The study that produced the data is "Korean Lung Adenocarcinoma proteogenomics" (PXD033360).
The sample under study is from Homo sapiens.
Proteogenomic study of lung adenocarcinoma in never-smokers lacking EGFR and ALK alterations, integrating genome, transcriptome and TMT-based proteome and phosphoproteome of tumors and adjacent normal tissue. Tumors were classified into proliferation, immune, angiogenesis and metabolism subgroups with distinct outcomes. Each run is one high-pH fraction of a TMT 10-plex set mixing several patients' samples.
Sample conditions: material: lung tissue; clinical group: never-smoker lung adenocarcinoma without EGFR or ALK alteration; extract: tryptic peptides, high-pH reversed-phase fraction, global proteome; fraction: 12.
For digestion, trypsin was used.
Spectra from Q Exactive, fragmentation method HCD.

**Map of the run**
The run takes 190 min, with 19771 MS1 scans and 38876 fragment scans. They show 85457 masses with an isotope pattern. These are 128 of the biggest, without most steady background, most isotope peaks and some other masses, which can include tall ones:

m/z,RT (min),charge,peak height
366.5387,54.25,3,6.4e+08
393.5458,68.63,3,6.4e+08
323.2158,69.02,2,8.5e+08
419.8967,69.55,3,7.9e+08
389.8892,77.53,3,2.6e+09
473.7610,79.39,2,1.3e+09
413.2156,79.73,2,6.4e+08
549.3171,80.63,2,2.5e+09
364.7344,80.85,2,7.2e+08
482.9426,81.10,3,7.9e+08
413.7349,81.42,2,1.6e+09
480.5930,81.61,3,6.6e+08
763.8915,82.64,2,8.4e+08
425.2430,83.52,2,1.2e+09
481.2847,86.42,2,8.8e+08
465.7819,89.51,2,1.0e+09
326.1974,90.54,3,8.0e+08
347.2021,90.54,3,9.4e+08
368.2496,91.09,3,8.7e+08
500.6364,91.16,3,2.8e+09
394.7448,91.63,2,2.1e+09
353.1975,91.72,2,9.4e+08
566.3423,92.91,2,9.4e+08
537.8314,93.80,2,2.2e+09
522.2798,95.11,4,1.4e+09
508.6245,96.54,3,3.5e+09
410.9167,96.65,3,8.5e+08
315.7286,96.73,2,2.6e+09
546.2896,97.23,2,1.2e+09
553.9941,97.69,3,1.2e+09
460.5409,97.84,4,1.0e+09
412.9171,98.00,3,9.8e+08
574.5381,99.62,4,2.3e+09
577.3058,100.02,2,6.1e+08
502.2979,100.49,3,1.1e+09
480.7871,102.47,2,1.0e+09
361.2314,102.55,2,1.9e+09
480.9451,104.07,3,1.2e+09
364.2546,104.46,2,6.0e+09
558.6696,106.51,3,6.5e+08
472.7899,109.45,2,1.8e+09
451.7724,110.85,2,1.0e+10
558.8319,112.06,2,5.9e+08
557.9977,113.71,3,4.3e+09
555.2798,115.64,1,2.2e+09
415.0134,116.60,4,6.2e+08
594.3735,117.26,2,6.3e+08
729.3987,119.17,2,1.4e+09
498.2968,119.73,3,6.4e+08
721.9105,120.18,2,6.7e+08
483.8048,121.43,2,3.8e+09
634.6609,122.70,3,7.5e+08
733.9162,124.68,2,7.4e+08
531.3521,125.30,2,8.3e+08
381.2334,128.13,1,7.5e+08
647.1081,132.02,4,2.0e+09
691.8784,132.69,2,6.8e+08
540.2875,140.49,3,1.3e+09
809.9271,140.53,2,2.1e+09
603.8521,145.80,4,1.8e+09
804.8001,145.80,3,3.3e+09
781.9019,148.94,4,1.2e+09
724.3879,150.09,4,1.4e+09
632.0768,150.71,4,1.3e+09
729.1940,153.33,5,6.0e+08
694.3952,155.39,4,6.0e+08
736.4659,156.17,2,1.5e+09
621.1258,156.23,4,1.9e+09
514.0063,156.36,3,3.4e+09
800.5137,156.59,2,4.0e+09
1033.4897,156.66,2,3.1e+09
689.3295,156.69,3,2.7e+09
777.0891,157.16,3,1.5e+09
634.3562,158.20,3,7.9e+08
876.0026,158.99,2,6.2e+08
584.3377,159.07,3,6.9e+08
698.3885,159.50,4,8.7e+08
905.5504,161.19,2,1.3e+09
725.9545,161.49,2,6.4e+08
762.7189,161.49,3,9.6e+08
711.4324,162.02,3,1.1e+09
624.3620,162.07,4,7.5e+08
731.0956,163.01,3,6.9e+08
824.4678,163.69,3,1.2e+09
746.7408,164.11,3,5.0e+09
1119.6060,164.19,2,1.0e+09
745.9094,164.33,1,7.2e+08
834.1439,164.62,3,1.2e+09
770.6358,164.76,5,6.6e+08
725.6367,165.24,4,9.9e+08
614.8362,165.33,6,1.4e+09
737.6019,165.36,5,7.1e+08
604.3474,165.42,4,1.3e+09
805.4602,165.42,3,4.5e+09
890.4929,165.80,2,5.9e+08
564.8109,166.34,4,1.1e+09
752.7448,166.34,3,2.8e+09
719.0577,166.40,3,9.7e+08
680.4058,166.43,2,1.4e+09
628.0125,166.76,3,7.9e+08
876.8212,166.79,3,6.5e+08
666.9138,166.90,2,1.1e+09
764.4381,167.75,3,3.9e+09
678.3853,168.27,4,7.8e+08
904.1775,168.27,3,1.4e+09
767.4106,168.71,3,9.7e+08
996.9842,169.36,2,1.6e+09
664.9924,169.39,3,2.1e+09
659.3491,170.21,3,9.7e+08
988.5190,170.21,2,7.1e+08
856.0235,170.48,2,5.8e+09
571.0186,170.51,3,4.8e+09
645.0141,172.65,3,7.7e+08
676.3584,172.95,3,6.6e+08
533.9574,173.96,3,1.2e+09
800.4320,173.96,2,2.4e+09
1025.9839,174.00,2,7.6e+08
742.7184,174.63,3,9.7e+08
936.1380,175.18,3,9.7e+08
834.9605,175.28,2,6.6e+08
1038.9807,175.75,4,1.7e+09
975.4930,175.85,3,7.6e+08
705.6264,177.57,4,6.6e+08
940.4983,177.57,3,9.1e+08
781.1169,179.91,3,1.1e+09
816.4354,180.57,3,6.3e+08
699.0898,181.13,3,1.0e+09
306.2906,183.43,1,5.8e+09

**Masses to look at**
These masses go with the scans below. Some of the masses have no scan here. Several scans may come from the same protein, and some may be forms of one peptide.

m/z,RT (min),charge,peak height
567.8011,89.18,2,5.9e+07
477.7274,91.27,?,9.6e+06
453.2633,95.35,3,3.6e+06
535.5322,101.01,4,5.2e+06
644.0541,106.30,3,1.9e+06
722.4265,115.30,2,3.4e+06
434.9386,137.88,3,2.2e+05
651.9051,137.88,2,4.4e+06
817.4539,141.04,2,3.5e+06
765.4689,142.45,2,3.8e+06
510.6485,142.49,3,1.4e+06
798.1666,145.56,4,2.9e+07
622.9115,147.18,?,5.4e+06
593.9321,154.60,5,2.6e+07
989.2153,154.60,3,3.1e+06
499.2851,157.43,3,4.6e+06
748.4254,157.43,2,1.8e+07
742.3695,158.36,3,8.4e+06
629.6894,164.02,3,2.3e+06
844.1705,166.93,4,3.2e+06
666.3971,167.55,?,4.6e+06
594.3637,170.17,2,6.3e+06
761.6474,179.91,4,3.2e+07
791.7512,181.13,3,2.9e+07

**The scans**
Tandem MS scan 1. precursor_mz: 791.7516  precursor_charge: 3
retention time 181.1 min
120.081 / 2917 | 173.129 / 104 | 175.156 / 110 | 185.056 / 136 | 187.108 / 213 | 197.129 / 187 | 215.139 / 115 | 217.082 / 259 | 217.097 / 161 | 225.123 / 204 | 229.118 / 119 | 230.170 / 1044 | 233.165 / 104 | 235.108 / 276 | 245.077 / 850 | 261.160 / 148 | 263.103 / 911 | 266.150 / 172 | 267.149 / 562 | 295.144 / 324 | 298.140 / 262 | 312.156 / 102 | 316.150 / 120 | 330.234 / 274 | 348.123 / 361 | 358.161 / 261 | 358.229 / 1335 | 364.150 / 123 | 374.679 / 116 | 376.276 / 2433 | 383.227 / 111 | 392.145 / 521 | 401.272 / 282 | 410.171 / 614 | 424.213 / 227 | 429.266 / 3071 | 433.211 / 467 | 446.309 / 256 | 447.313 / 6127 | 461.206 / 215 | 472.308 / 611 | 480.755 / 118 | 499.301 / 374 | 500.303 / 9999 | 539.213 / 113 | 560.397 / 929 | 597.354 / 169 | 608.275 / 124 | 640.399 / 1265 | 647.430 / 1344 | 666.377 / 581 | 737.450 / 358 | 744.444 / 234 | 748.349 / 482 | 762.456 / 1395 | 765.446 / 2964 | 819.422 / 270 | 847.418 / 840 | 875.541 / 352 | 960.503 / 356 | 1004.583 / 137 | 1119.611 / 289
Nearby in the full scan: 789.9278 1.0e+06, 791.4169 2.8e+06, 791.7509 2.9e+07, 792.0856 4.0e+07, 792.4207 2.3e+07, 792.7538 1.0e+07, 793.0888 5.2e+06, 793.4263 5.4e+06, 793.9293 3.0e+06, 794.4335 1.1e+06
Fragment matches: 376.276 [y_1 +K[TMT6plex]], 447.313 [y_2 +A], 560.397 [y_3 +I], 647.430 [y_4 +S], 762.456 [y_5 +D], 875.541 [y_6 +L], 1004.583 [y_7 +E], 1119.611 [y_8 +D], 358.229 [b_1 +[TMT6plex]-Q], 429.266 [b_2 +A], 500.303 [b_3 +A], 597.354 [b_4 +P], 748.349 [b_5 +C[Trioxidation]], 847.418 [b_6 +V], 960.503 [b_7 +L], 744.444 [y_5-H2O], 330.234 [a_1], 401.272 [a_2], 472.308 [a_3], 819.422 [a_6], 217.082 [DE-CO internal], 229.118 [LD internal], 233.165 [LF-CO internal], 235.108 [FD-CO internal], 245.077 [DE internal], 261.160 [LF internal], 263.103 [FD internal], 267.149 [FF-CO internal], 295.144 [FF internal], 298.140 [LDS-H2O internal], 316.150 [LDS internal], 348.123 [PC[Trioxidation]V internal], 358.161 [DEL internal], 392.145 [FDE internal], 410.171 [FFD internal], 461.206 [PC[Trioxidation]VL internal], 539.213 [FFDE internal], 608.275 [PC[Trioxidation]VLF internal], 120.081 [immonium F], 230.170 [whole tag]
Hits:
* [TMT6plex]-QAAPC[Trioxidation]VLFFDELDSIAK[TMT6plex] [90%]
Source protein: Transitional endoplasmic reticulum ATPase (VCP, P55072)

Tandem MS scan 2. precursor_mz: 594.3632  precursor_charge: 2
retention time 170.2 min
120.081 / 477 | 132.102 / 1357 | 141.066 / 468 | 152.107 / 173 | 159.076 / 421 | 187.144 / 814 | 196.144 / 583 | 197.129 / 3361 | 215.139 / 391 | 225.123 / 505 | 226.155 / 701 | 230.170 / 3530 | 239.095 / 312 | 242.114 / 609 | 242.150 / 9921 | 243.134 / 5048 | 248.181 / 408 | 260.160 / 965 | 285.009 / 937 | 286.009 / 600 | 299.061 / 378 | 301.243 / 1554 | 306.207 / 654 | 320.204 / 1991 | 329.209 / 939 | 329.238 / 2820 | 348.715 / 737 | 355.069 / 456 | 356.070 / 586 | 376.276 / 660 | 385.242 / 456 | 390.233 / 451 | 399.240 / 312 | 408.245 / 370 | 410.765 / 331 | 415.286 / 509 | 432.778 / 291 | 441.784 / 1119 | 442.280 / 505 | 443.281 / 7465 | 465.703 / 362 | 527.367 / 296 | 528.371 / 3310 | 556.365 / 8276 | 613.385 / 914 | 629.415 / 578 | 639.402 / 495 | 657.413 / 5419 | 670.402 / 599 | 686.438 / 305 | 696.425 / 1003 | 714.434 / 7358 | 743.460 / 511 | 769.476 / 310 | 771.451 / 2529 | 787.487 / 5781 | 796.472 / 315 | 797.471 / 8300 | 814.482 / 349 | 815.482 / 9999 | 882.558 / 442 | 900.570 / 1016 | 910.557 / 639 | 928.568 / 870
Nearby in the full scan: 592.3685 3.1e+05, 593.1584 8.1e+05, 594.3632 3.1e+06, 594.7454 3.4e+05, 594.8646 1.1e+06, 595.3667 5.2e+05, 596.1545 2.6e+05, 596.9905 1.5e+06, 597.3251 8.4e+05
Fragment matches: 132.102 [y_1 +L], 260.160 [y_2 +Q], 329.238 [b_1 +[TMT6plex]-V], 443.281 [b_2 +N], 556.365 [b_3 +L], 657.413 [b_4 +T], 714.434 [b_5 +G], 815.482 [b_6 +T], 928.568 [b_7 +I], 242.150 [y_2-H2O], 243.134 [y_2-NH3], 639.402 [b_4-H2O], 696.425 [b_5-H2O], 797.471 [b_6-H2O], 910.557 [b_7-H2O], 301.243 [a_1], 415.286 [a_2], 528.371 [a_3], 629.415 [a_4], 686.438 [a_5], 787.487 [a_6], 900.570 [a_7], 141.066 [TG-H2O internal], 159.076 [TG internal], 187.144 [LT-CO internal], 197.129 [LT-H2O internal], 215.139 [LT internal], 230.170 [whole tag]
Hits:
* [TMT6plex]-VNLTGTIQL [99%]
Source protein: UDP-glucose 4-epimerase (GALE, Q14376)

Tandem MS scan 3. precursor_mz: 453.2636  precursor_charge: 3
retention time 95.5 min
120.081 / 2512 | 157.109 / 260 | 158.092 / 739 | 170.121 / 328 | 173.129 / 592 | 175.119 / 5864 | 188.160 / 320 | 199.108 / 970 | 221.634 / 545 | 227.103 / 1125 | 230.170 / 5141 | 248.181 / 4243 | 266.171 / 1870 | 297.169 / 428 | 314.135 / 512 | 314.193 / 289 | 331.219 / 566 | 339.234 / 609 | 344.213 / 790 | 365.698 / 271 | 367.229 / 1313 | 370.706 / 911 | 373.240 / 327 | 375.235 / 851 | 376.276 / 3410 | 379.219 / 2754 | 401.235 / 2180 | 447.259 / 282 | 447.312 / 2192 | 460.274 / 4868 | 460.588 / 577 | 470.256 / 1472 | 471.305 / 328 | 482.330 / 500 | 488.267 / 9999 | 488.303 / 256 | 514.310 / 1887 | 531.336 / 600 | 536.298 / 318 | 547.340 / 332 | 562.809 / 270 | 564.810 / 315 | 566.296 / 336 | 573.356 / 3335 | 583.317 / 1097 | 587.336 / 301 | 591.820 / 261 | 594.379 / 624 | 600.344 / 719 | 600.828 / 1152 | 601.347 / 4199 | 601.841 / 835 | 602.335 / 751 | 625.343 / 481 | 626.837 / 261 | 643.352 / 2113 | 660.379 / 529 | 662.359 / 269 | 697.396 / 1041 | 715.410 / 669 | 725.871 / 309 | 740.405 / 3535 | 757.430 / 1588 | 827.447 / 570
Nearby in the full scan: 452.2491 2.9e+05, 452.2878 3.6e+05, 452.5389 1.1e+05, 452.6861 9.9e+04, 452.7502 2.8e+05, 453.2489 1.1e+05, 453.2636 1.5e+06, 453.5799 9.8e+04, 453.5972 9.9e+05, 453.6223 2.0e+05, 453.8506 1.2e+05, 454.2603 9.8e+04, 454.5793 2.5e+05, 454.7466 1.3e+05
Fragment matches: 175.119 [y_1 +R], 331.219 [y_2 +R], 531.336 [y_4 +SL], 266.171 [y_4 2+], 660.379 [y_5 +E], 757.430 [y_6 +P], 379.219 [y_6 2+], 536.298 [y_10 2+], 344.213 [b_2 +[TMT6plex]-GG], 401.235 [b_3 +G], 488.267 [b_4 +S], 601.347 [b_5 +L], 827.447 [b_7 +PE], 157.109 [y_1-H2O], 158.092 [y_1-NH3], 314.193 [y_2-NH3], 514.310 [y_4-NH3], 643.352 [y_5-NH3], 740.405 [y_6-NH3], 370.706 [y_6-NH3 2+], 470.256 [b_4-H2O], 373.240 [a_3], 460.274 [a_4], 573.356 [a_5], 447.259 [parent-H2O 3+], 199.108 [PE-CO internal], 227.103 [PE internal], 314.135 [PES internal], 583.317 [PESLR internal], 230.170 [whole tag]
Hits:
* [TMT6plex]-GGGSLPESLRR [99%]
Source protein: UDP-glucose 4-epimerase (GALE, Q14376)

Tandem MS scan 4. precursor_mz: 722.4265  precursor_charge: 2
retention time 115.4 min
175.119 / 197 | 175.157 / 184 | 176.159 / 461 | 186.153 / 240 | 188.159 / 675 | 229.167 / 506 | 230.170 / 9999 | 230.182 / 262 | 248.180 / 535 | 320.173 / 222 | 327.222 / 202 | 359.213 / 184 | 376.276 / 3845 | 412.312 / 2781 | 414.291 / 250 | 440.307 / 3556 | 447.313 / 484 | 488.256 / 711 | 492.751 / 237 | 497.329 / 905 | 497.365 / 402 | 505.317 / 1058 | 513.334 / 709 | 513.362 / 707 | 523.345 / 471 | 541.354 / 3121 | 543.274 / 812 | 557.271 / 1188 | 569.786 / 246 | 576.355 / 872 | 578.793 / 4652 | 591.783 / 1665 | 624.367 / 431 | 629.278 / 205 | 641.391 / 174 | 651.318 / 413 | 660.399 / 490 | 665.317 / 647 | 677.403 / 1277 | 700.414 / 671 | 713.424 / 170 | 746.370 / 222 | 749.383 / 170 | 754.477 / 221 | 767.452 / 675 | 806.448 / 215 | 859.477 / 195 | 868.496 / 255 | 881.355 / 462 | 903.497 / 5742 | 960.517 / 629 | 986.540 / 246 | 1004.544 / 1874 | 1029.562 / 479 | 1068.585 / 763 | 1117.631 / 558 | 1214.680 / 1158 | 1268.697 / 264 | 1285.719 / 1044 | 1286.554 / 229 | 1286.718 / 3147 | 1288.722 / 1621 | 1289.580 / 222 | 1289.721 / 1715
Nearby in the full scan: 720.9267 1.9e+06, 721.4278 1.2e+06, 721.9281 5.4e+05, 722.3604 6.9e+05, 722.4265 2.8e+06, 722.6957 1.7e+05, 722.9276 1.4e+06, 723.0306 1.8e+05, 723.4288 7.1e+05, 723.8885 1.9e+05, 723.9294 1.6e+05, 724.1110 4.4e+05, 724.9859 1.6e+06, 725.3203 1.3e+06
Fragment matches: 376.276 [y_1 +K[TMT6plex]], 505.317 [y_2 +E], 576.355 [y_3 +A], 677.403 [y_4 +T], 806.448 [y_5 +E], 903.497 [y_6 +P], 1004.544 [y_7 +T], 1117.631 [y_8 +I], 327.222 [b_1 +[TMT6plex]-P], 440.307 [b_2 +I], 541.354 [b_3 +T], 767.452 [b_5 +PE], 868.496 [b_6 +T], 1068.585 [b_8 +AE], 986.540 [y_7-H2O], 523.345 [b_3-H2O], 412.312 [a_2], 513.362 [a_3], 713.424 [parent-H2O 2+], 230.170 [whole tag]
Hits:
* [TMT6plex]-PITPETAEK[TMT6plex] [99%]
Source protein: Cell division control protein 42 homolog (CDC42, P60953)

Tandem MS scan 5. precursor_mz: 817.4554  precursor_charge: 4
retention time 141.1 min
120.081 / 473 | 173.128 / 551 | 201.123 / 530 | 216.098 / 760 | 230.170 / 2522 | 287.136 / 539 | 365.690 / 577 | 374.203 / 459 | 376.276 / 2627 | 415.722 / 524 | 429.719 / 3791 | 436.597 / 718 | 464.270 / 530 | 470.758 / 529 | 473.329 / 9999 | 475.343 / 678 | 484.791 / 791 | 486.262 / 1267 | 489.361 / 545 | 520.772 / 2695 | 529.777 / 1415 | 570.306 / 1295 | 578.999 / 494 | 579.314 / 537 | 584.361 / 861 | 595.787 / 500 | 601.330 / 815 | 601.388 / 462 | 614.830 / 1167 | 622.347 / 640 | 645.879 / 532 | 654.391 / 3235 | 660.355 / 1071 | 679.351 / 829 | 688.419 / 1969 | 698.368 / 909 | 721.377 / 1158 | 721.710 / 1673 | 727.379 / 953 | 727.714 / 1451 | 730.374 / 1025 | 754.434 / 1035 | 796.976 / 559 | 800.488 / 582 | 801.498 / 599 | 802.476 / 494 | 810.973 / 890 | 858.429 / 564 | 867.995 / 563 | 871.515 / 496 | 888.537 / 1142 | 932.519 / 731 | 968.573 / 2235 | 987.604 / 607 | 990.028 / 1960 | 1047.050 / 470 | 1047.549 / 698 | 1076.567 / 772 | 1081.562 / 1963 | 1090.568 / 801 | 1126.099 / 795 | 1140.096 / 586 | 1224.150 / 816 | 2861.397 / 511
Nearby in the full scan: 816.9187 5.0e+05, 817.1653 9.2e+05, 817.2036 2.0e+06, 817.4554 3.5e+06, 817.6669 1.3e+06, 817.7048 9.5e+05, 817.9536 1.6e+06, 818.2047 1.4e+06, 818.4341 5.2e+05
Fragment matches: 376.276 [y_1 +K[TMT6plex]], 473.329 [y_2 +P], 601.388 [y_3 +Q], 688.419 [y_4 +S], 801.498 [y_5 +L], 888.537 [y_6 +S], 987.604 [y_7 +V], 654.391 [b_9 2+], 436.597 [b_9 3+], 754.434 [b_11 2+ +EA], 810.973 [b_12 2+ +I], 867.995 [b_13 2+ +N], 578.999 [b_13 3+], 932.519 [b_14 2+ +E], 990.028 [b_15 2+ +D], 660.355 [b_15 3+], 1047.050 [b_16 2+ +N], 698.368 [b_16 3+], 1090.568 [b_17 2+ +S], 727.379 [b_17 3+], 1140.096 [b_18 2+ +V], 584.361 [y_3-NH3], 871.515 [y_6-NH3], 645.879 [b_9-NH3 2+], 1081.562 [b_17-H2O 2+], 1224.150 [b_20-H2O 2+], 173.128 [SL-CO internal], 201.123 [SL internal], 216.098 [SQ internal], 230.170 [whole tag], 727.714 [b_17 3+ isotope], 1047.549 [b_16 2+ isotope]
Hits:
* [TMT6plex]-NRPNRLIVDEAINEDNSVVSLSQPK[TMT6plex] at M+1 [99%]
Source protein: Transitional endoplasmic reticulum ATPase (VCP, P55072)

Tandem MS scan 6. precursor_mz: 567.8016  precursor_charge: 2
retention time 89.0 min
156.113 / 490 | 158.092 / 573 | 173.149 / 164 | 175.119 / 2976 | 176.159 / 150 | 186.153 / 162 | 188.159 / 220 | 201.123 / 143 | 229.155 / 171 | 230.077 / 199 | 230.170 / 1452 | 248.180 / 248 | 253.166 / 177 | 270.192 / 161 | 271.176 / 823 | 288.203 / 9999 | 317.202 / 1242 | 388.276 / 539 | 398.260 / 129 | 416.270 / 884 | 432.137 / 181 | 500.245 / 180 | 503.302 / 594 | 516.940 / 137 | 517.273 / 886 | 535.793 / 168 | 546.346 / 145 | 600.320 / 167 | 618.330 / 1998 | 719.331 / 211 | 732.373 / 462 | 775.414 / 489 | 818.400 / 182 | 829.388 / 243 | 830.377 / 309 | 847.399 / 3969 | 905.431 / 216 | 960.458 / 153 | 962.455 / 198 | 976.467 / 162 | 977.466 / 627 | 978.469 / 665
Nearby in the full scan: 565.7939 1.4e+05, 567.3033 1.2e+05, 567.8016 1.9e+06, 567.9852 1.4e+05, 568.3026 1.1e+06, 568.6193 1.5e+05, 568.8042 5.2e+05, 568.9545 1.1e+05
Fragment matches: 175.119 [y_1 +R], 288.203 [y_2 +I], 517.273 [y_4 +ND], 719.331 [y_6 +SD], 818.400 [y_7 +V], 317.202 [b_1 +[TMT6plex]-S], 416.270 [b_2 +V], 503.302 [b_3 +S], 618.330 [b_4 +D], 732.373 [b_5 +N], 847.399 [b_6 +D], 158.092 [y_1-NH3], 270.192 [y_2-H2O], 271.176 [y_2-NH3], 500.245 [y_4-NH3], 398.260 [b_2-H2O], 600.320 [b_4-H2O], 829.388 [b_6-H2O], 830.377 [b_6-NH3], 388.276 [a_2], 230.077 [DN internal], 432.137 [SDND internal], 230.170 [whole tag]
Hits:
* [TMT6plex]-SVSDNDIR [99%]
Source protein: Transitional endoplasmic reticulum ATPase (VCP, P55072)

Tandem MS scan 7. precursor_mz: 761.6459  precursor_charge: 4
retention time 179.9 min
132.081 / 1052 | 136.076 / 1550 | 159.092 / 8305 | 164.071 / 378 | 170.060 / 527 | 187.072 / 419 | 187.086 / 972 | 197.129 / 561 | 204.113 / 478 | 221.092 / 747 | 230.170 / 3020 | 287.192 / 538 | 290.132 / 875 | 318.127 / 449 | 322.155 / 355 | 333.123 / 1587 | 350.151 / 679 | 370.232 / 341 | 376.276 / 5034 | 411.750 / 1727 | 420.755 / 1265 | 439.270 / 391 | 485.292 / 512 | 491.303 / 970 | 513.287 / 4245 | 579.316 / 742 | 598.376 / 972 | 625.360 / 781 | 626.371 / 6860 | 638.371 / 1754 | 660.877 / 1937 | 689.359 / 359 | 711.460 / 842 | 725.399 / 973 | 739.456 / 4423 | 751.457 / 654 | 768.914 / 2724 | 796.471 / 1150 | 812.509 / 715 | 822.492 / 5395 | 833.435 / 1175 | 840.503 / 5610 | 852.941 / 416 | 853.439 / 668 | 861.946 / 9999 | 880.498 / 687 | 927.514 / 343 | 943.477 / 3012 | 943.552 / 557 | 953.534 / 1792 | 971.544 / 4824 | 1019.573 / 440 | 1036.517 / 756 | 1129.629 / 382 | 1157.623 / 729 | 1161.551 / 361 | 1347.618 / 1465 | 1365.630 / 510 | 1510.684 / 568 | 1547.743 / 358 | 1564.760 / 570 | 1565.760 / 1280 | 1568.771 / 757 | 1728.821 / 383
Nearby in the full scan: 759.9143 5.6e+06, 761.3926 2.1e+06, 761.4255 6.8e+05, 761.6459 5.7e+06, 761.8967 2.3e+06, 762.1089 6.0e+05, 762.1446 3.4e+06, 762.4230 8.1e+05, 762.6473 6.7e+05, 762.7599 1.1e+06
Fragment matches: 376.276 [y_1 +K[TMT6plex]], 491.303 [y_2 +D], 638.371 [y_3 +F], 751.457 [y_4 +I], 880.498 [y_5 +E], 625.360 [y_8 2+ +NVR], 660.877 [y_9 2+ +A], 725.399 [y_10 2+ +E], 768.914 [y_11 2+ +S], 833.435 [y_12 2+ +E], 861.946 [y_13 2+ +G], 1036.517 [y_15 2+ +W[Oxidation]F], 287.192 [b_1 +[TMT6plex]-G], 513.287 [b_3 +PE], 626.371 [b_4 +L], 739.456 [b_5 +L], 840.503 [b_6 +T], 971.544 [b_7 +M], 1019.573 [y_6-NH3], 852.941 [y_13-H2O 2+], 853.439 [y_13-NH3 2+], 822.492 [b_6-H2O], 953.534 [b_7-H2O], 485.292 [a_3], 598.376 [a_4], 711.460 [a_5], 812.509 [a_6], 943.552 [a_7], 187.072 [GE internal], 322.155 [W[Oxidation]F-CO internal], 350.151 [W[Oxidation]F internal], 159.092 [immonium W], 230.170 [whole tag]
Hits:
* [TMT6plex]-GPELLTMW[Oxidation]FGESEANVREIFDK[TMT6plex] at M+1 [99%]
Source protein: Transitional endoplasmic reticulum ATPase (VCP, P55072)

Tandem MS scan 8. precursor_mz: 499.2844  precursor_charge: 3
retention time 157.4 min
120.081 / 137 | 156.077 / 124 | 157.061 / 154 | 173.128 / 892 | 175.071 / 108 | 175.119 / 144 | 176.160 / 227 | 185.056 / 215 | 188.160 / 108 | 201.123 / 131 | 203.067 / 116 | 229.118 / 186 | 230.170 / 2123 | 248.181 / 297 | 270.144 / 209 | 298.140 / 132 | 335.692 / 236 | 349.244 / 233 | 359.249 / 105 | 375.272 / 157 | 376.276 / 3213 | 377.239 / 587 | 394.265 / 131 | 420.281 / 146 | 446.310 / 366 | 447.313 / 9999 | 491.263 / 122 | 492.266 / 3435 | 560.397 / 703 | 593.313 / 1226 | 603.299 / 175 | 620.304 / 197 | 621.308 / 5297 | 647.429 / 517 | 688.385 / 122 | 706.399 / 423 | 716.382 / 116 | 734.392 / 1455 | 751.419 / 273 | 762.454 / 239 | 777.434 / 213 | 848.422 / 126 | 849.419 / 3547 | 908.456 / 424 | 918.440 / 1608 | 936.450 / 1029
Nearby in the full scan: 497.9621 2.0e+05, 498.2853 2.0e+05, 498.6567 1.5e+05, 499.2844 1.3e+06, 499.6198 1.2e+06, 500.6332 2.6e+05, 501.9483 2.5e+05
Compared with scan 1, this peptide measures about 877.40 Da lighter. Recurring here: that scan's y_1, y_2, y_3, y_4 and y_5.
Fragment matches: 376.276 [y_1 +K[TMT6plex]], 447.313 [y_2 +A], 560.397 [y_3 +I], 647.429 [y_4 +S], 762.454 [y_5 +D], 377.239 [b_1 +[TMT6plex]-F], 492.266 [b_2 +D], 621.308 [b_3 +E], 734.392 [b_4 +L], 849.419 [b_5 +D], 936.450 [b_6 +S], 359.249 [y_1-NH3], 603.299 [b_3-H2O], 716.382 [b_4-H2O], 918.440 [b_6-H2O], 349.244 [a_1], 593.313 [a_3], 706.399 [a_4], 908.456 [a_6], 173.128 [SI-CO internal], 175.071 [DS-CO internal], 185.056 [DS-H2O internal], 201.123 [SI internal], 203.067 [DS internal], 229.118 [LD internal], 120.081 [immonium F], 230.170 [whole tag]
Hits:
* [TMT6plex]-FDELDSIAK[TMT6plex] [99%]
Source protein: Transitional endoplasmic reticulum ATPase (VCP, P55072)

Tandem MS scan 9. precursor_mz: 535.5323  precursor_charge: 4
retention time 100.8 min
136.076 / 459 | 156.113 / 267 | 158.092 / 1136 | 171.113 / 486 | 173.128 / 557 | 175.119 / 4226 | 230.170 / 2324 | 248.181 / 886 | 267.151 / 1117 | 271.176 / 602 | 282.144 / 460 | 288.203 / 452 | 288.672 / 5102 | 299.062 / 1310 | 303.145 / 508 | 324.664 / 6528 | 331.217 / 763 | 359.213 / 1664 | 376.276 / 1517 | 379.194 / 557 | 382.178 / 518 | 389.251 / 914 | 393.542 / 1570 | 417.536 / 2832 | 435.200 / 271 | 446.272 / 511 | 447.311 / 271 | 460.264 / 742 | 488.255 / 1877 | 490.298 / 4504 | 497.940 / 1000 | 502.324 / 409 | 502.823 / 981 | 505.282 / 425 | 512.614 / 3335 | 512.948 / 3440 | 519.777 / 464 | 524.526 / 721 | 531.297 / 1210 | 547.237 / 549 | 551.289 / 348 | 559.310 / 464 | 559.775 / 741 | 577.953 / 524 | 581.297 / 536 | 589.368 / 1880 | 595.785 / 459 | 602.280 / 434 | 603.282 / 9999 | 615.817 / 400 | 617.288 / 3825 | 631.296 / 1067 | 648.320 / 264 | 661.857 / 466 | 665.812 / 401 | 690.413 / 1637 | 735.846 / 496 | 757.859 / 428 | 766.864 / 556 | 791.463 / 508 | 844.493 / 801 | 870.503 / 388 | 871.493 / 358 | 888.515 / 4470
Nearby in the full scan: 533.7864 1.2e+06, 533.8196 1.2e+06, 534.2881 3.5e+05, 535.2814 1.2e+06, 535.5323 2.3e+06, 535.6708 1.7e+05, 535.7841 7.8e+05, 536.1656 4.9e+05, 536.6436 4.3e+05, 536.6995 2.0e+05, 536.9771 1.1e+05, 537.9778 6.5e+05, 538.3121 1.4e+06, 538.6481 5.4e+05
Fragment matches: 175.119 [y_1 +R], 288.203 [y_2 +L], 389.251 [y_3 +T], 490.298 [y_4 +T], 589.368 [y_5 +V], 690.413 [y_6 +T], 791.463 [y_7 +T], 888.515 [y_8 +P], 661.857 [y_11 2+ +YRD], 512.614 [y_13 3+ +GR], 359.213 [b_1 +[TMT6plex]-E], 488.255 [b_2 +E], 603.282 [b_3 +D], 379.194 [b_7 3+], 417.536 [b_8 3+ +D], 158.092 [y_1-NH3], 271.176 [y_2-NH3], 870.503 [y_8-H2O], 871.493 [y_8-NH3], 559.775 [b_7-NH3 2+], 617.288 [b_8-NH3 2+], 665.812 [b_9-NH3 2+], 766.864 [b_11-NH3 2+], 331.217 [a_1], 460.264 [a_2], 435.200 [YRD internal], 136.076 [immonium Y], 230.170 [whole tag], 512.948 [y_13 3+ isotope]
Hits:
* [TMT6plex]-EEDGRYRDPTTVTTLR at M+1 [99%]
Source protein: Serine/threonine-protein phosphatase 2A 55 kDa regulatory subunit B alpha isoform (PPP2R2A, P63151)

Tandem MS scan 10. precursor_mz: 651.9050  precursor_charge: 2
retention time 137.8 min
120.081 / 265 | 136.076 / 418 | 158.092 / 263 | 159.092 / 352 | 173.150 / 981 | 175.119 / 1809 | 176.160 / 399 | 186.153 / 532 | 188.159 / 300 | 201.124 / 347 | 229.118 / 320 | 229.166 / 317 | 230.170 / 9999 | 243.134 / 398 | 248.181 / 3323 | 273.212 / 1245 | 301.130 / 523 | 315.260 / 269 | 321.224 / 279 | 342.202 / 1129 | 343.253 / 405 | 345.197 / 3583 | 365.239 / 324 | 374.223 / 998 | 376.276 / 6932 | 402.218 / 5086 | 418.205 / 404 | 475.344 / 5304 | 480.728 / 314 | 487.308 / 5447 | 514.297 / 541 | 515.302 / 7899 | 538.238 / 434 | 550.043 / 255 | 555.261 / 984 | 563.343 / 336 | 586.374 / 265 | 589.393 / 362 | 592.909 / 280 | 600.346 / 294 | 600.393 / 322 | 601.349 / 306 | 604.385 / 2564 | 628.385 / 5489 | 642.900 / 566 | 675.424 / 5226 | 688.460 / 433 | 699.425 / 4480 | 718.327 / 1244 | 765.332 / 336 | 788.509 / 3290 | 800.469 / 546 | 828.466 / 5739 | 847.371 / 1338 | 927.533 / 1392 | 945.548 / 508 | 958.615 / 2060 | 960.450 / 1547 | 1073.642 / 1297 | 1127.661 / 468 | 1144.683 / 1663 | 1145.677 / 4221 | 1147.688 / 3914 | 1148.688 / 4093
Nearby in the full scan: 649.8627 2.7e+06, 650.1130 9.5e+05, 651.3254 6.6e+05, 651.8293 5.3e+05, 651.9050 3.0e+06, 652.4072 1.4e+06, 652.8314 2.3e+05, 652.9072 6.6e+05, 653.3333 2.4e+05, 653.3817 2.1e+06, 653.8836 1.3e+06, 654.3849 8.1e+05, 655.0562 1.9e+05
Fragment matches: 376.276 [y_1 +K[TMT6plex]], 604.385 [y_3 +DI], 675.424 [y_4 +A], 788.509 [y_5 +I], 958.615 [y_7 +GI], 345.197 [b_1 +[TMT6plex]-D], 402.218 [b_2 +G], 515.302 [b_3 +I], 628.385 [b_4 +I], 699.425 [b_5 +A], 927.533 [b_7 +DI], 586.374 [y_3-H2O], 374.223 [a_2], 487.308 [a_3], 600.393 [a_4], 642.900 [parent-H2O 2+], 201.124 [DI-CO internal], 229.118 [DI internal], 230.170 [whole tag]
Hits:
* [TMT6plex]-DGIIADIK[TMT6plex] [98%]
Source protein: SH3 domain-binding protein 5 (SH3BP5, O60239)

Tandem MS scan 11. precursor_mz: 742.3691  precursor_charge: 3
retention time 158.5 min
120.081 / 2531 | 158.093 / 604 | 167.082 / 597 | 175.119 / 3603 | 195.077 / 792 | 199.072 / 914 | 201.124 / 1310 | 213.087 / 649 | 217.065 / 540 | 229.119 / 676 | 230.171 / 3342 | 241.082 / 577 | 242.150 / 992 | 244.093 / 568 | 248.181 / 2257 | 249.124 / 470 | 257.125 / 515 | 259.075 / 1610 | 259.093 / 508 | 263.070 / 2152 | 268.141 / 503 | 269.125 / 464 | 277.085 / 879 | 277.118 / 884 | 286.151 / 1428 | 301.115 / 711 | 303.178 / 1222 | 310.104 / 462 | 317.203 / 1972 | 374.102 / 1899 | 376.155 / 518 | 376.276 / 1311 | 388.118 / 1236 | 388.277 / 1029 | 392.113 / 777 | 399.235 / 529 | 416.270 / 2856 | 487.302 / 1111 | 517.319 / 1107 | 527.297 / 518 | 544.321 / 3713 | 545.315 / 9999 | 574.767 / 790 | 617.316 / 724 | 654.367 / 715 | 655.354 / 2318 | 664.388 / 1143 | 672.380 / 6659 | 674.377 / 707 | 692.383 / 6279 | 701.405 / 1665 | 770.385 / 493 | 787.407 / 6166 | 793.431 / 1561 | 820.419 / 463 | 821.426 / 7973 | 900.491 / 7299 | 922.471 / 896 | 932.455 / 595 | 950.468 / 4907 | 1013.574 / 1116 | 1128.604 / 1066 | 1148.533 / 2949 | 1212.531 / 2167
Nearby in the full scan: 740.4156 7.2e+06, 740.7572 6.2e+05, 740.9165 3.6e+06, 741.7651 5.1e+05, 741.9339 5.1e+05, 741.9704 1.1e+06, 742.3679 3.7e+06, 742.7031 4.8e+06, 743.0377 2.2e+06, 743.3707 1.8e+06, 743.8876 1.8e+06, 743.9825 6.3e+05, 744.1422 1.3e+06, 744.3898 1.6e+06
Fragment matches: 175.119 [y_1 +R], 303.178 [y_2 +Q], 487.302 [y_4 +AL], 544.321 [y_5 +G], 672.380 [y_6 +Q], 787.407 [y_7 +D], 900.491 [y_8 +L], 1013.574 [y_9 +I], 1128.604 [y_10 +D], 317.203 [b_1 +[TMT6plex]-S], 416.270 [b_2 +V], 545.315 [b_3 +E], 692.383 [b_4 +F], 821.426 [b_5 +E], 950.468 [b_6 +E], 1212.531 [b_8 +M[Oxidation]D], 158.093 [y_1-NH3], 286.151 [y_2-NH3], 399.235 [y_3-NH3], 655.354 [y_6-NH3], 770.385 [y_7-NH3], 674.377 [b_4-H2O], 932.455 [b_6-H2O], 1148.533 [b_8-CH4SO], 388.277 [a_2], 517.319 [a_3], 664.388 [a_4], 793.431 [a_5], 922.471 [a_6], 201.124 [VE-CO internal], 229.119 [VE internal], 241.082 [EE-H2O internal], 242.150 [LQ internal], 244.093 [DQ internal], 249.124 [EF-CO internal], 257.125 [QGA internal], 259.075 [EM[Oxidation]-H2O internal], 259.093 [EE internal], 263.070 [M[Oxidation]D internal], 277.085 [EM[Oxidation] internal], 277.118 [EF internal], 301.115 [DQG internal], 374.102 [EM[Oxidation]D-H2O internal], 376.155 [M[Oxidation]DI internal], 392.113 [EM[Oxidation]D internal], 120.081 [immonium F], 230.171 [whole tag]
Hits:
* [TMT6plex]-SVEFEEM[Oxidation]DILDQGALQR [99%]
Source protein: UDP-glucose 4-epimerase (GALE, Q14376)

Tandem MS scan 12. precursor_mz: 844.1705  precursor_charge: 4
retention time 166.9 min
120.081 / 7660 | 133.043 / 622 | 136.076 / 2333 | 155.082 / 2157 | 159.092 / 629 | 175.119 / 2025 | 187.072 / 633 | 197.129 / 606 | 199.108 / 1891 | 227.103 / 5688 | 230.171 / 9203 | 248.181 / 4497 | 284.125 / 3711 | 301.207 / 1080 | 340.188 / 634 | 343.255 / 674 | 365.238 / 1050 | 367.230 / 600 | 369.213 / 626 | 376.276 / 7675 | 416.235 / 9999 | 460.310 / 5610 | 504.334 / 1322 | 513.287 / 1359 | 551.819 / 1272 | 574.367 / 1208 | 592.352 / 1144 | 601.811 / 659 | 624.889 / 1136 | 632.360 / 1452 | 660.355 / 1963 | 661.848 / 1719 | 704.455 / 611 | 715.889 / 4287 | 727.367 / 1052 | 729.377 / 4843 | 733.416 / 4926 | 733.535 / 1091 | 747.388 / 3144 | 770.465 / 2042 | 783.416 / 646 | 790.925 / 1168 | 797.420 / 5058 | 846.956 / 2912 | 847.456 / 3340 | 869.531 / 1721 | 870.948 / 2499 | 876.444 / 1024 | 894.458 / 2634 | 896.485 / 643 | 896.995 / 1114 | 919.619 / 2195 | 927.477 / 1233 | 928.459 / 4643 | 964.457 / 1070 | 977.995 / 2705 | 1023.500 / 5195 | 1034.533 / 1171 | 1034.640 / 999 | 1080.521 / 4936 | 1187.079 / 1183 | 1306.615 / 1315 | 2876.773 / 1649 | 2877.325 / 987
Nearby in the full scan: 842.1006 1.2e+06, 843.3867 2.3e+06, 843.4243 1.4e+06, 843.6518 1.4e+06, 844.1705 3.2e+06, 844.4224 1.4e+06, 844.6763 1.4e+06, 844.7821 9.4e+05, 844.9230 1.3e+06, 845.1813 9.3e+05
Fragment matches: 376.276 [y_1 +K[TMT6plex]], 733.535 [y_2 +K[TMT6plex]], 919.619 [y_3 +W], 460.310 [y_3 2+], 1034.640 [y_4 +D], 574.367 [y_5 2+ +I], 624.889 [y_6 2+ +T], 733.416 [y_8 2+ +GC[Carbamidomethyl]], 790.925 [y_9 2+ +D], 870.948 [y_10 2+ +C[Carbamidomethyl]], 928.459 [y_11 2+ +D], 977.995 [y_12 2+ +V], 1034.533 [y_13 2+ +I], 301.207 [b_1 +[TMT6plex]-A], 416.235 [b_2 +D], 513.287 [b_3 +P], 660.355 [b_4 +F], 747.388 [b_5 +S], 894.458 [b_6 +F], 1023.500 [b_7 +E], 1080.521 [b_8 +G], 1306.615 [b_10 +PE], 729.377 [b_5-H2O], 632.360 [a_4], 155.082 [GP internal], 187.072 [EG internal], 199.108 [PE-CO internal], 227.103 [PE internal], 284.125 [EGP internal], 340.188 [PEI internal], 120.081 [immonium F], 133.043 [immonium C(cam)], 159.092 [immonium W], 230.171 [whole tag]
Hits:
* [TMT6plex]-ADPFSFEGPEIVDC[Carbamidomethyl]DGC[Carbamidomethyl]TIDWK[TMT6plex]K[TMT6plex] [99%]
Source protein: Nucleosome assembly protein 1-like 4 (NAP1L4, Q99733)

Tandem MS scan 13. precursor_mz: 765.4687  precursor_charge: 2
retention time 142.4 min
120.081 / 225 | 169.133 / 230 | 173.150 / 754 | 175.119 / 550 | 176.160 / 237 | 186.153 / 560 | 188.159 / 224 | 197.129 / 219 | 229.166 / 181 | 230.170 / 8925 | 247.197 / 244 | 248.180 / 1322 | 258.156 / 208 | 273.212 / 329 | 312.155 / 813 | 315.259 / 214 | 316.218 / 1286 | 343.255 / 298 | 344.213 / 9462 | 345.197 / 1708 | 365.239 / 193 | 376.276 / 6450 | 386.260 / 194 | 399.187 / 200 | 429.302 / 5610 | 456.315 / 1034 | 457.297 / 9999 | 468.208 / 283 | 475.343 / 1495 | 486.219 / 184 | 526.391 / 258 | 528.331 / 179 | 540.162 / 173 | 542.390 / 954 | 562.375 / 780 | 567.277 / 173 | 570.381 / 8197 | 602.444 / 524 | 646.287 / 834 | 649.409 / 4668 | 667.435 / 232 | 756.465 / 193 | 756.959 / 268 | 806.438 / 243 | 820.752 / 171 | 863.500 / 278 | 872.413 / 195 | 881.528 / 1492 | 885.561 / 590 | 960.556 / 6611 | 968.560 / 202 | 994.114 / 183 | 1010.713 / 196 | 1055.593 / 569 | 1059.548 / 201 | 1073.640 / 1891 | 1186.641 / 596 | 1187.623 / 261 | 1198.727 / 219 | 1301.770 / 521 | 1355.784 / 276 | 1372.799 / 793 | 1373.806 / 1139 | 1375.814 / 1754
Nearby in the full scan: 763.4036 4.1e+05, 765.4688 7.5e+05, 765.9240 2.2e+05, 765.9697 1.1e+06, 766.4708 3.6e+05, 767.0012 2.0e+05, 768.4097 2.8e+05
Fragment matches: 376.276 [y_1 +K[TMT6plex]], 475.343 [y_2 +V], 562.375 [y_3 +S], 649.409 [y_4 +S], 863.500 [y_6 +VD], 960.556 [y_7 +P], 1073.640 [y_8 +L], 344.213 [b_1 +[TMT6plex]-N], 457.297 [b_2 +I], 570.381 [b_3 +L], 667.435 [b_4 +P], 881.528 [b_6 +VD], 968.560 [b_7 +S], 1055.593 [b_8 +S], 316.218 [a_1], 429.302 [a_2], 542.390 [a_3], 756.465 [parent-H2O 2+], 756.959 [parent-NH3 2+], 169.133 [PV-CO internal], 197.129 [PV internal], 312.155 [PVD internal], 399.187 [PVDS internal], 486.219 [PVDSS internal], 230.170 [whole tag]
Hits:
* [TMT6plex]-NILPVDSSVK[TMT6plex] [99%]
Source protein: Myocardin-related transcription factor B (MRTFB, Q9ULH7)

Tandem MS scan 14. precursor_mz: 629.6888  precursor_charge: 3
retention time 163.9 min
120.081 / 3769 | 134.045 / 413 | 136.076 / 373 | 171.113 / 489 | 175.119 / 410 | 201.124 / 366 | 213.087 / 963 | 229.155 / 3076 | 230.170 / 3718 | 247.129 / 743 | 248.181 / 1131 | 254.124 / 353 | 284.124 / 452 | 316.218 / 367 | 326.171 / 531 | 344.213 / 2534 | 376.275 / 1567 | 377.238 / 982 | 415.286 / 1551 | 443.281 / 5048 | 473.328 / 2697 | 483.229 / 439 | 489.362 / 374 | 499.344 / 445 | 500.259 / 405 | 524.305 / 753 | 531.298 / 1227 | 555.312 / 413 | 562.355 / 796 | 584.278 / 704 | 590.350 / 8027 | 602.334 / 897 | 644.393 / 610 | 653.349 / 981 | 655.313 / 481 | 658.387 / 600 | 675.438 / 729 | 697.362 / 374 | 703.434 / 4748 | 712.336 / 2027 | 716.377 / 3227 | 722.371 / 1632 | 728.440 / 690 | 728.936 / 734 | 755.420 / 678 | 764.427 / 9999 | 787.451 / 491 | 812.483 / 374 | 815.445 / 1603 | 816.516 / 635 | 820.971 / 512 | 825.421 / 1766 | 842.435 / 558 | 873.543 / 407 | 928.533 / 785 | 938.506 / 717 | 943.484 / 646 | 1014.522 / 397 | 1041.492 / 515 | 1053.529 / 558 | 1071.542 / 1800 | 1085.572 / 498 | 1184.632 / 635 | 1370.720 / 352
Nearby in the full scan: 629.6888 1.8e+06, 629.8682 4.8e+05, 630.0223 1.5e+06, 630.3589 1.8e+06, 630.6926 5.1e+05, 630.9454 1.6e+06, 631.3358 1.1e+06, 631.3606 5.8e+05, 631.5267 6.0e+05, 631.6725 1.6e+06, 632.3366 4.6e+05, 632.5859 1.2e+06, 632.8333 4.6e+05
Fragment matches: 134.045 [y_1 +D], 247.129 [y_2 +I], 842.435 [y_7], 943.484 [y_8 +T], 1014.522 [y_9 +A], 1071.542 [y_10 +G], 1184.632 [y_11 +I], 344.213 [b_1 +[TMT6plex]-N], 443.281 [b_2 +V], 590.350 [b_3 +F], 703.434 [b_4 +I], 816.516 [b_5 +I], 873.543 [b_6 +G], 658.387 [b_10 2+], 764.427 [b_12 2+ +PD], 820.971 [b_13 2+ +I], 1053.529 [y_10-H2O], 755.420 [b_12-H2O 2+], 316.218 [a_1], 415.286 [a_2], 562.355 [a_3], 675.438 [a_4], 171.113 [IG internal], 213.087 [PD internal], 326.171 [PDI internal], 483.229 [NRPD internal], 120.081 [immonium F], 230.170 [whole tag]
Hits:
* [TMT6plex]-NVFIIGATNRPDIID [99%]
Source protein: Transitional endoplasmic reticulum ATPase (VCP, P55072)

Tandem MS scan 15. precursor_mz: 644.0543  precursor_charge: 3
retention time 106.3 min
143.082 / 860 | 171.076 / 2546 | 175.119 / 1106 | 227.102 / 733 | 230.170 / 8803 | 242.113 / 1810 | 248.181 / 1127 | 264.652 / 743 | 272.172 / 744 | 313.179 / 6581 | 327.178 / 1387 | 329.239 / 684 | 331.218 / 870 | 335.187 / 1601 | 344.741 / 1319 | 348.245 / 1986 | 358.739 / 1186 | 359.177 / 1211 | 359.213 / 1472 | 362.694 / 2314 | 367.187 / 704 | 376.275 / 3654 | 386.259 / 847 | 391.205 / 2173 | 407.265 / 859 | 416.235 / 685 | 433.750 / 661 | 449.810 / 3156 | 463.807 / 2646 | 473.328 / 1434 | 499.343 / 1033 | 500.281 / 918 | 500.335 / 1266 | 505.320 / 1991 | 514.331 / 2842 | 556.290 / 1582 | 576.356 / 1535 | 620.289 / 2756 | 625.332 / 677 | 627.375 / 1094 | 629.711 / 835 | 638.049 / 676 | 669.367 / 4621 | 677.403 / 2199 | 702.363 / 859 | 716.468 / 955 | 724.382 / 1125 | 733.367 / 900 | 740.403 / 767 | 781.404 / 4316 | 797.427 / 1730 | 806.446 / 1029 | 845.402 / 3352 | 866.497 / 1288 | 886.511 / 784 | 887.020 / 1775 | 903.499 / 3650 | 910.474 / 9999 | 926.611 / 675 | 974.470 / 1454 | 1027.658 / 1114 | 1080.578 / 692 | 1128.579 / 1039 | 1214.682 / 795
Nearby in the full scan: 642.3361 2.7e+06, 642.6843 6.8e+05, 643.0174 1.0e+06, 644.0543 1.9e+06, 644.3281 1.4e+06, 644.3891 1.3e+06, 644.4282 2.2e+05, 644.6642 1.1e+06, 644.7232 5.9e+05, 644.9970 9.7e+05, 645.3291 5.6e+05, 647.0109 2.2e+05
Against scan 4, this peptide measures about 486.30 Da heavier. The peaks in common include scan 4's y_1, y_2, y_3, y_4, y_5 and y_6. Shifted by that mass: that scan's b_2 to 926.611 (b_4 here), b_3 to 1027.658 (b_5 here).
Fragment matches: 376.275 [y_1 +K[TMT6plex]], 505.320 [y_2 +E], 576.356 [y_3 +A], 677.403 [y_4 +T], 806.446 [y_5 +E], 903.499 [y_6 +P], 1214.682 [y_9 +PIT], 359.213 [b_1 +[TMT6plex]-Q[Deamidated]], 716.468 [b_2 +K[TMT6plex]], 358.739 [b_2 2+], 407.265 [b_3 2+ +P], 926.611 [b_4 +I], 463.807 [b_4 2+], 1027.658 [b_5 +T], 514.331 [b_5 2+], 627.375 [b_7 2+ +PE], 331.218 [a_1], 638.049 [parent-H2O 3+], 230.170 [whole tag]
Hits:
* [TMT6plex]-Q[Deamidated]K[TMT6plex]PITPETAEK[TMT6plex] [99%]
Source protein: Cell division control protein 42 homolog (CDC42, P60953)

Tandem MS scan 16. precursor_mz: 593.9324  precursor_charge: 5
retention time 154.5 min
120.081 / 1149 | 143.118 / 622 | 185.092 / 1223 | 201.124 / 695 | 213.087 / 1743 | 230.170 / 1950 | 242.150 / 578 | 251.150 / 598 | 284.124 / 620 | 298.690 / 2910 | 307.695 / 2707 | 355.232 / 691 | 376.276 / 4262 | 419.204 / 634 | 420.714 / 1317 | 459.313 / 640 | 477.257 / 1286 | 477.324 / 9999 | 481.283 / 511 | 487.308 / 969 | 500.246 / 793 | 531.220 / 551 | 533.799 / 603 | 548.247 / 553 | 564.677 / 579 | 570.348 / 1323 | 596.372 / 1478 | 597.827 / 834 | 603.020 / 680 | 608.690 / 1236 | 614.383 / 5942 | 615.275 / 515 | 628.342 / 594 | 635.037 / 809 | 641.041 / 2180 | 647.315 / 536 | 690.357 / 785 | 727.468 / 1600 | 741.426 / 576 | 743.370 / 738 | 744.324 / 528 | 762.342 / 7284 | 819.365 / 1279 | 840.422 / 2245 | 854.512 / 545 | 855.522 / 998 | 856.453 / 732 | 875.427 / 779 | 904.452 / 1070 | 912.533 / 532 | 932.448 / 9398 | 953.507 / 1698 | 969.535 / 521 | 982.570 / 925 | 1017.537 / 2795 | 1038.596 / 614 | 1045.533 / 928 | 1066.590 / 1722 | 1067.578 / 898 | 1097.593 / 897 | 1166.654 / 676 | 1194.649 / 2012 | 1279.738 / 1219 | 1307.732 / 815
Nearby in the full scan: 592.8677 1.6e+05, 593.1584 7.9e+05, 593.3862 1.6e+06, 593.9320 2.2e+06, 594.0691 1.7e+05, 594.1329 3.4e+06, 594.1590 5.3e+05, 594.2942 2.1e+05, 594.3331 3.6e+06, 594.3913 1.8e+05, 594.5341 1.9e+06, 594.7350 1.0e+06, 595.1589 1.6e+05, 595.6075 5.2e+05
Fragment matches: 376.276 [y_1 +K[TMT6plex]], 477.324 [y_2 +T], 614.383 [y_3 +H], 307.695 [y_3 2+], 727.468 [y_4 +I], 855.522 [y_5 +Q], 570.348 [y_13 3+], 912.533 [y_14 2+ +D], 608.690 [y_14 3+], 641.041 [y_15 3+ +P], 419.204 [b_3 +FDR], 548.247 [b_4 +E], 647.315 [b_5 +V], 762.342 [b_6 +D], 875.427 [b_7 +I], 932.448 [b_8 +G], 1045.533 [b_9 +I], 459.313 [y_2-H2O], 596.372 [y_3-H2O], 298.690 [y_3-H2O 2+], 355.232 [y_4-H2O 2+], 531.220 [b_4-NH3], 904.452 [a_8], 1017.537 [a_9], 185.092 [PD-CO internal], 213.087 [PD internal], 242.150 [LQ internal], 251.150 [IH internal], 284.124 [PDA internal], 500.246 [DREV internal], 120.081 [immonium F], 230.170 [whole tag]
Hits:
* FDREVDIGIPDATGRLEILQIHTK[TMT6plex] [99%]
Source protein: Transitional endoplasmic reticulum ATPase (VCP, P55072)

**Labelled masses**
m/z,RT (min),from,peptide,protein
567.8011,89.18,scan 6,[TMT6plex]-SVSDNDIR,VCP
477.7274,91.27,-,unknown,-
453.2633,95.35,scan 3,[TMT6plex]-GGGSLPESLRR,GALE
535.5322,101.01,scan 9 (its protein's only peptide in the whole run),[TMT6plex]-EEDGRYRDPTTVTTLR at M+1,PPP2R2A (rests on one peptide)
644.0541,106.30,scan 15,[TMT6plex]-Q[Deamidated]K[TMT6plex]PITPETAEK[TMT6plex],CDC42
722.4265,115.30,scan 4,[TMT6plex]-PITPETAEK[TMT6plex],CDC42
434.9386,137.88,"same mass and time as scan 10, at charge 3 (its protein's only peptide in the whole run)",[TMT6plex]-DGIIADIK[TMT6plex],SH3BP5 (rests on one peptide)
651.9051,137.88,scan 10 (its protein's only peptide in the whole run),[TMT6plex]-DGIIADIK[TMT6plex],SH3BP5 (rests on one peptide)
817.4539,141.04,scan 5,[TMT6plex]-NRPNRLIVDEAINEDNSVVSLSQPK[TMT6plex] at M+1,VCP
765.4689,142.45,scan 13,[TMT6plex]-NILPVDSSVK[TMT6plex],MRTFB
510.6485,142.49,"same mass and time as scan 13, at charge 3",[TMT6plex]-NILPVDSSVK[TMT6plex],MRTFB
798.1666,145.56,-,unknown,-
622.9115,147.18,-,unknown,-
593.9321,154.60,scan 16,FDREVDIGIPDATGRLEILQIHTK[TMT6plex],VCP
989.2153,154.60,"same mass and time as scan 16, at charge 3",FDREVDIGIPDATGRLEILQIHTK[TMT6plex],VCP
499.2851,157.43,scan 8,[TMT6plex]-FDELDSIAK[TMT6plex],VCP
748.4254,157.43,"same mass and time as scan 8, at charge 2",[TMT6plex]-FDELDSIAK[TMT6plex],VCP
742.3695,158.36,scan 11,[TMT6plex]-SVEFEEM[Oxidation]DILDQGALQR,GALE
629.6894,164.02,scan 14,[TMT6plex]-NVFIIGATNRPDIID,VCP
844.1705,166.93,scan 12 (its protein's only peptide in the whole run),[TMT6plex]-ADPFSFEGPEIVDC[Carbamidomethyl]DGC[Carbamidomethyl]TIDWK[TMT6plex]K[TMT6plex],NAP1L4 (rests on one peptide)
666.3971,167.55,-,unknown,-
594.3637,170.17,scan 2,[TMT6plex]-VNLTGTIQL,GALE
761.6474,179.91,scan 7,[TMT6plex]-GPELLTMW[Oxidation]FGESEANVREIFDK[TMT6plex] at M+1,VCP
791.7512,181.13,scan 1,[TMT6plex]-QAAPC[Trioxidation]VLFFDELDSIAK[TMT6plex],VCP

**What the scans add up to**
- Scans 1, 5, 6, 7, 8, 14 and 16: 7 peptides of Transitional endoplasmic reticulum ATPase (VCP, P55072). These scans cover residues 21-45, 363-386, 544-565, 568-584, 616-630 and 746-753 of its 806 residues.
- Scans 2, 3 and 11: 3 peptides of UDP-glucose 4-epimerase (GALE, Q14376). These scans cover residues 41-51, 59-75 and 107-115 of its 348 residues.
- Scans 4 and 15: 2 peptides of Cell division control protein 42 homolog (CDC42, P60953). These scans cover residues 134-144 of its 191 residues.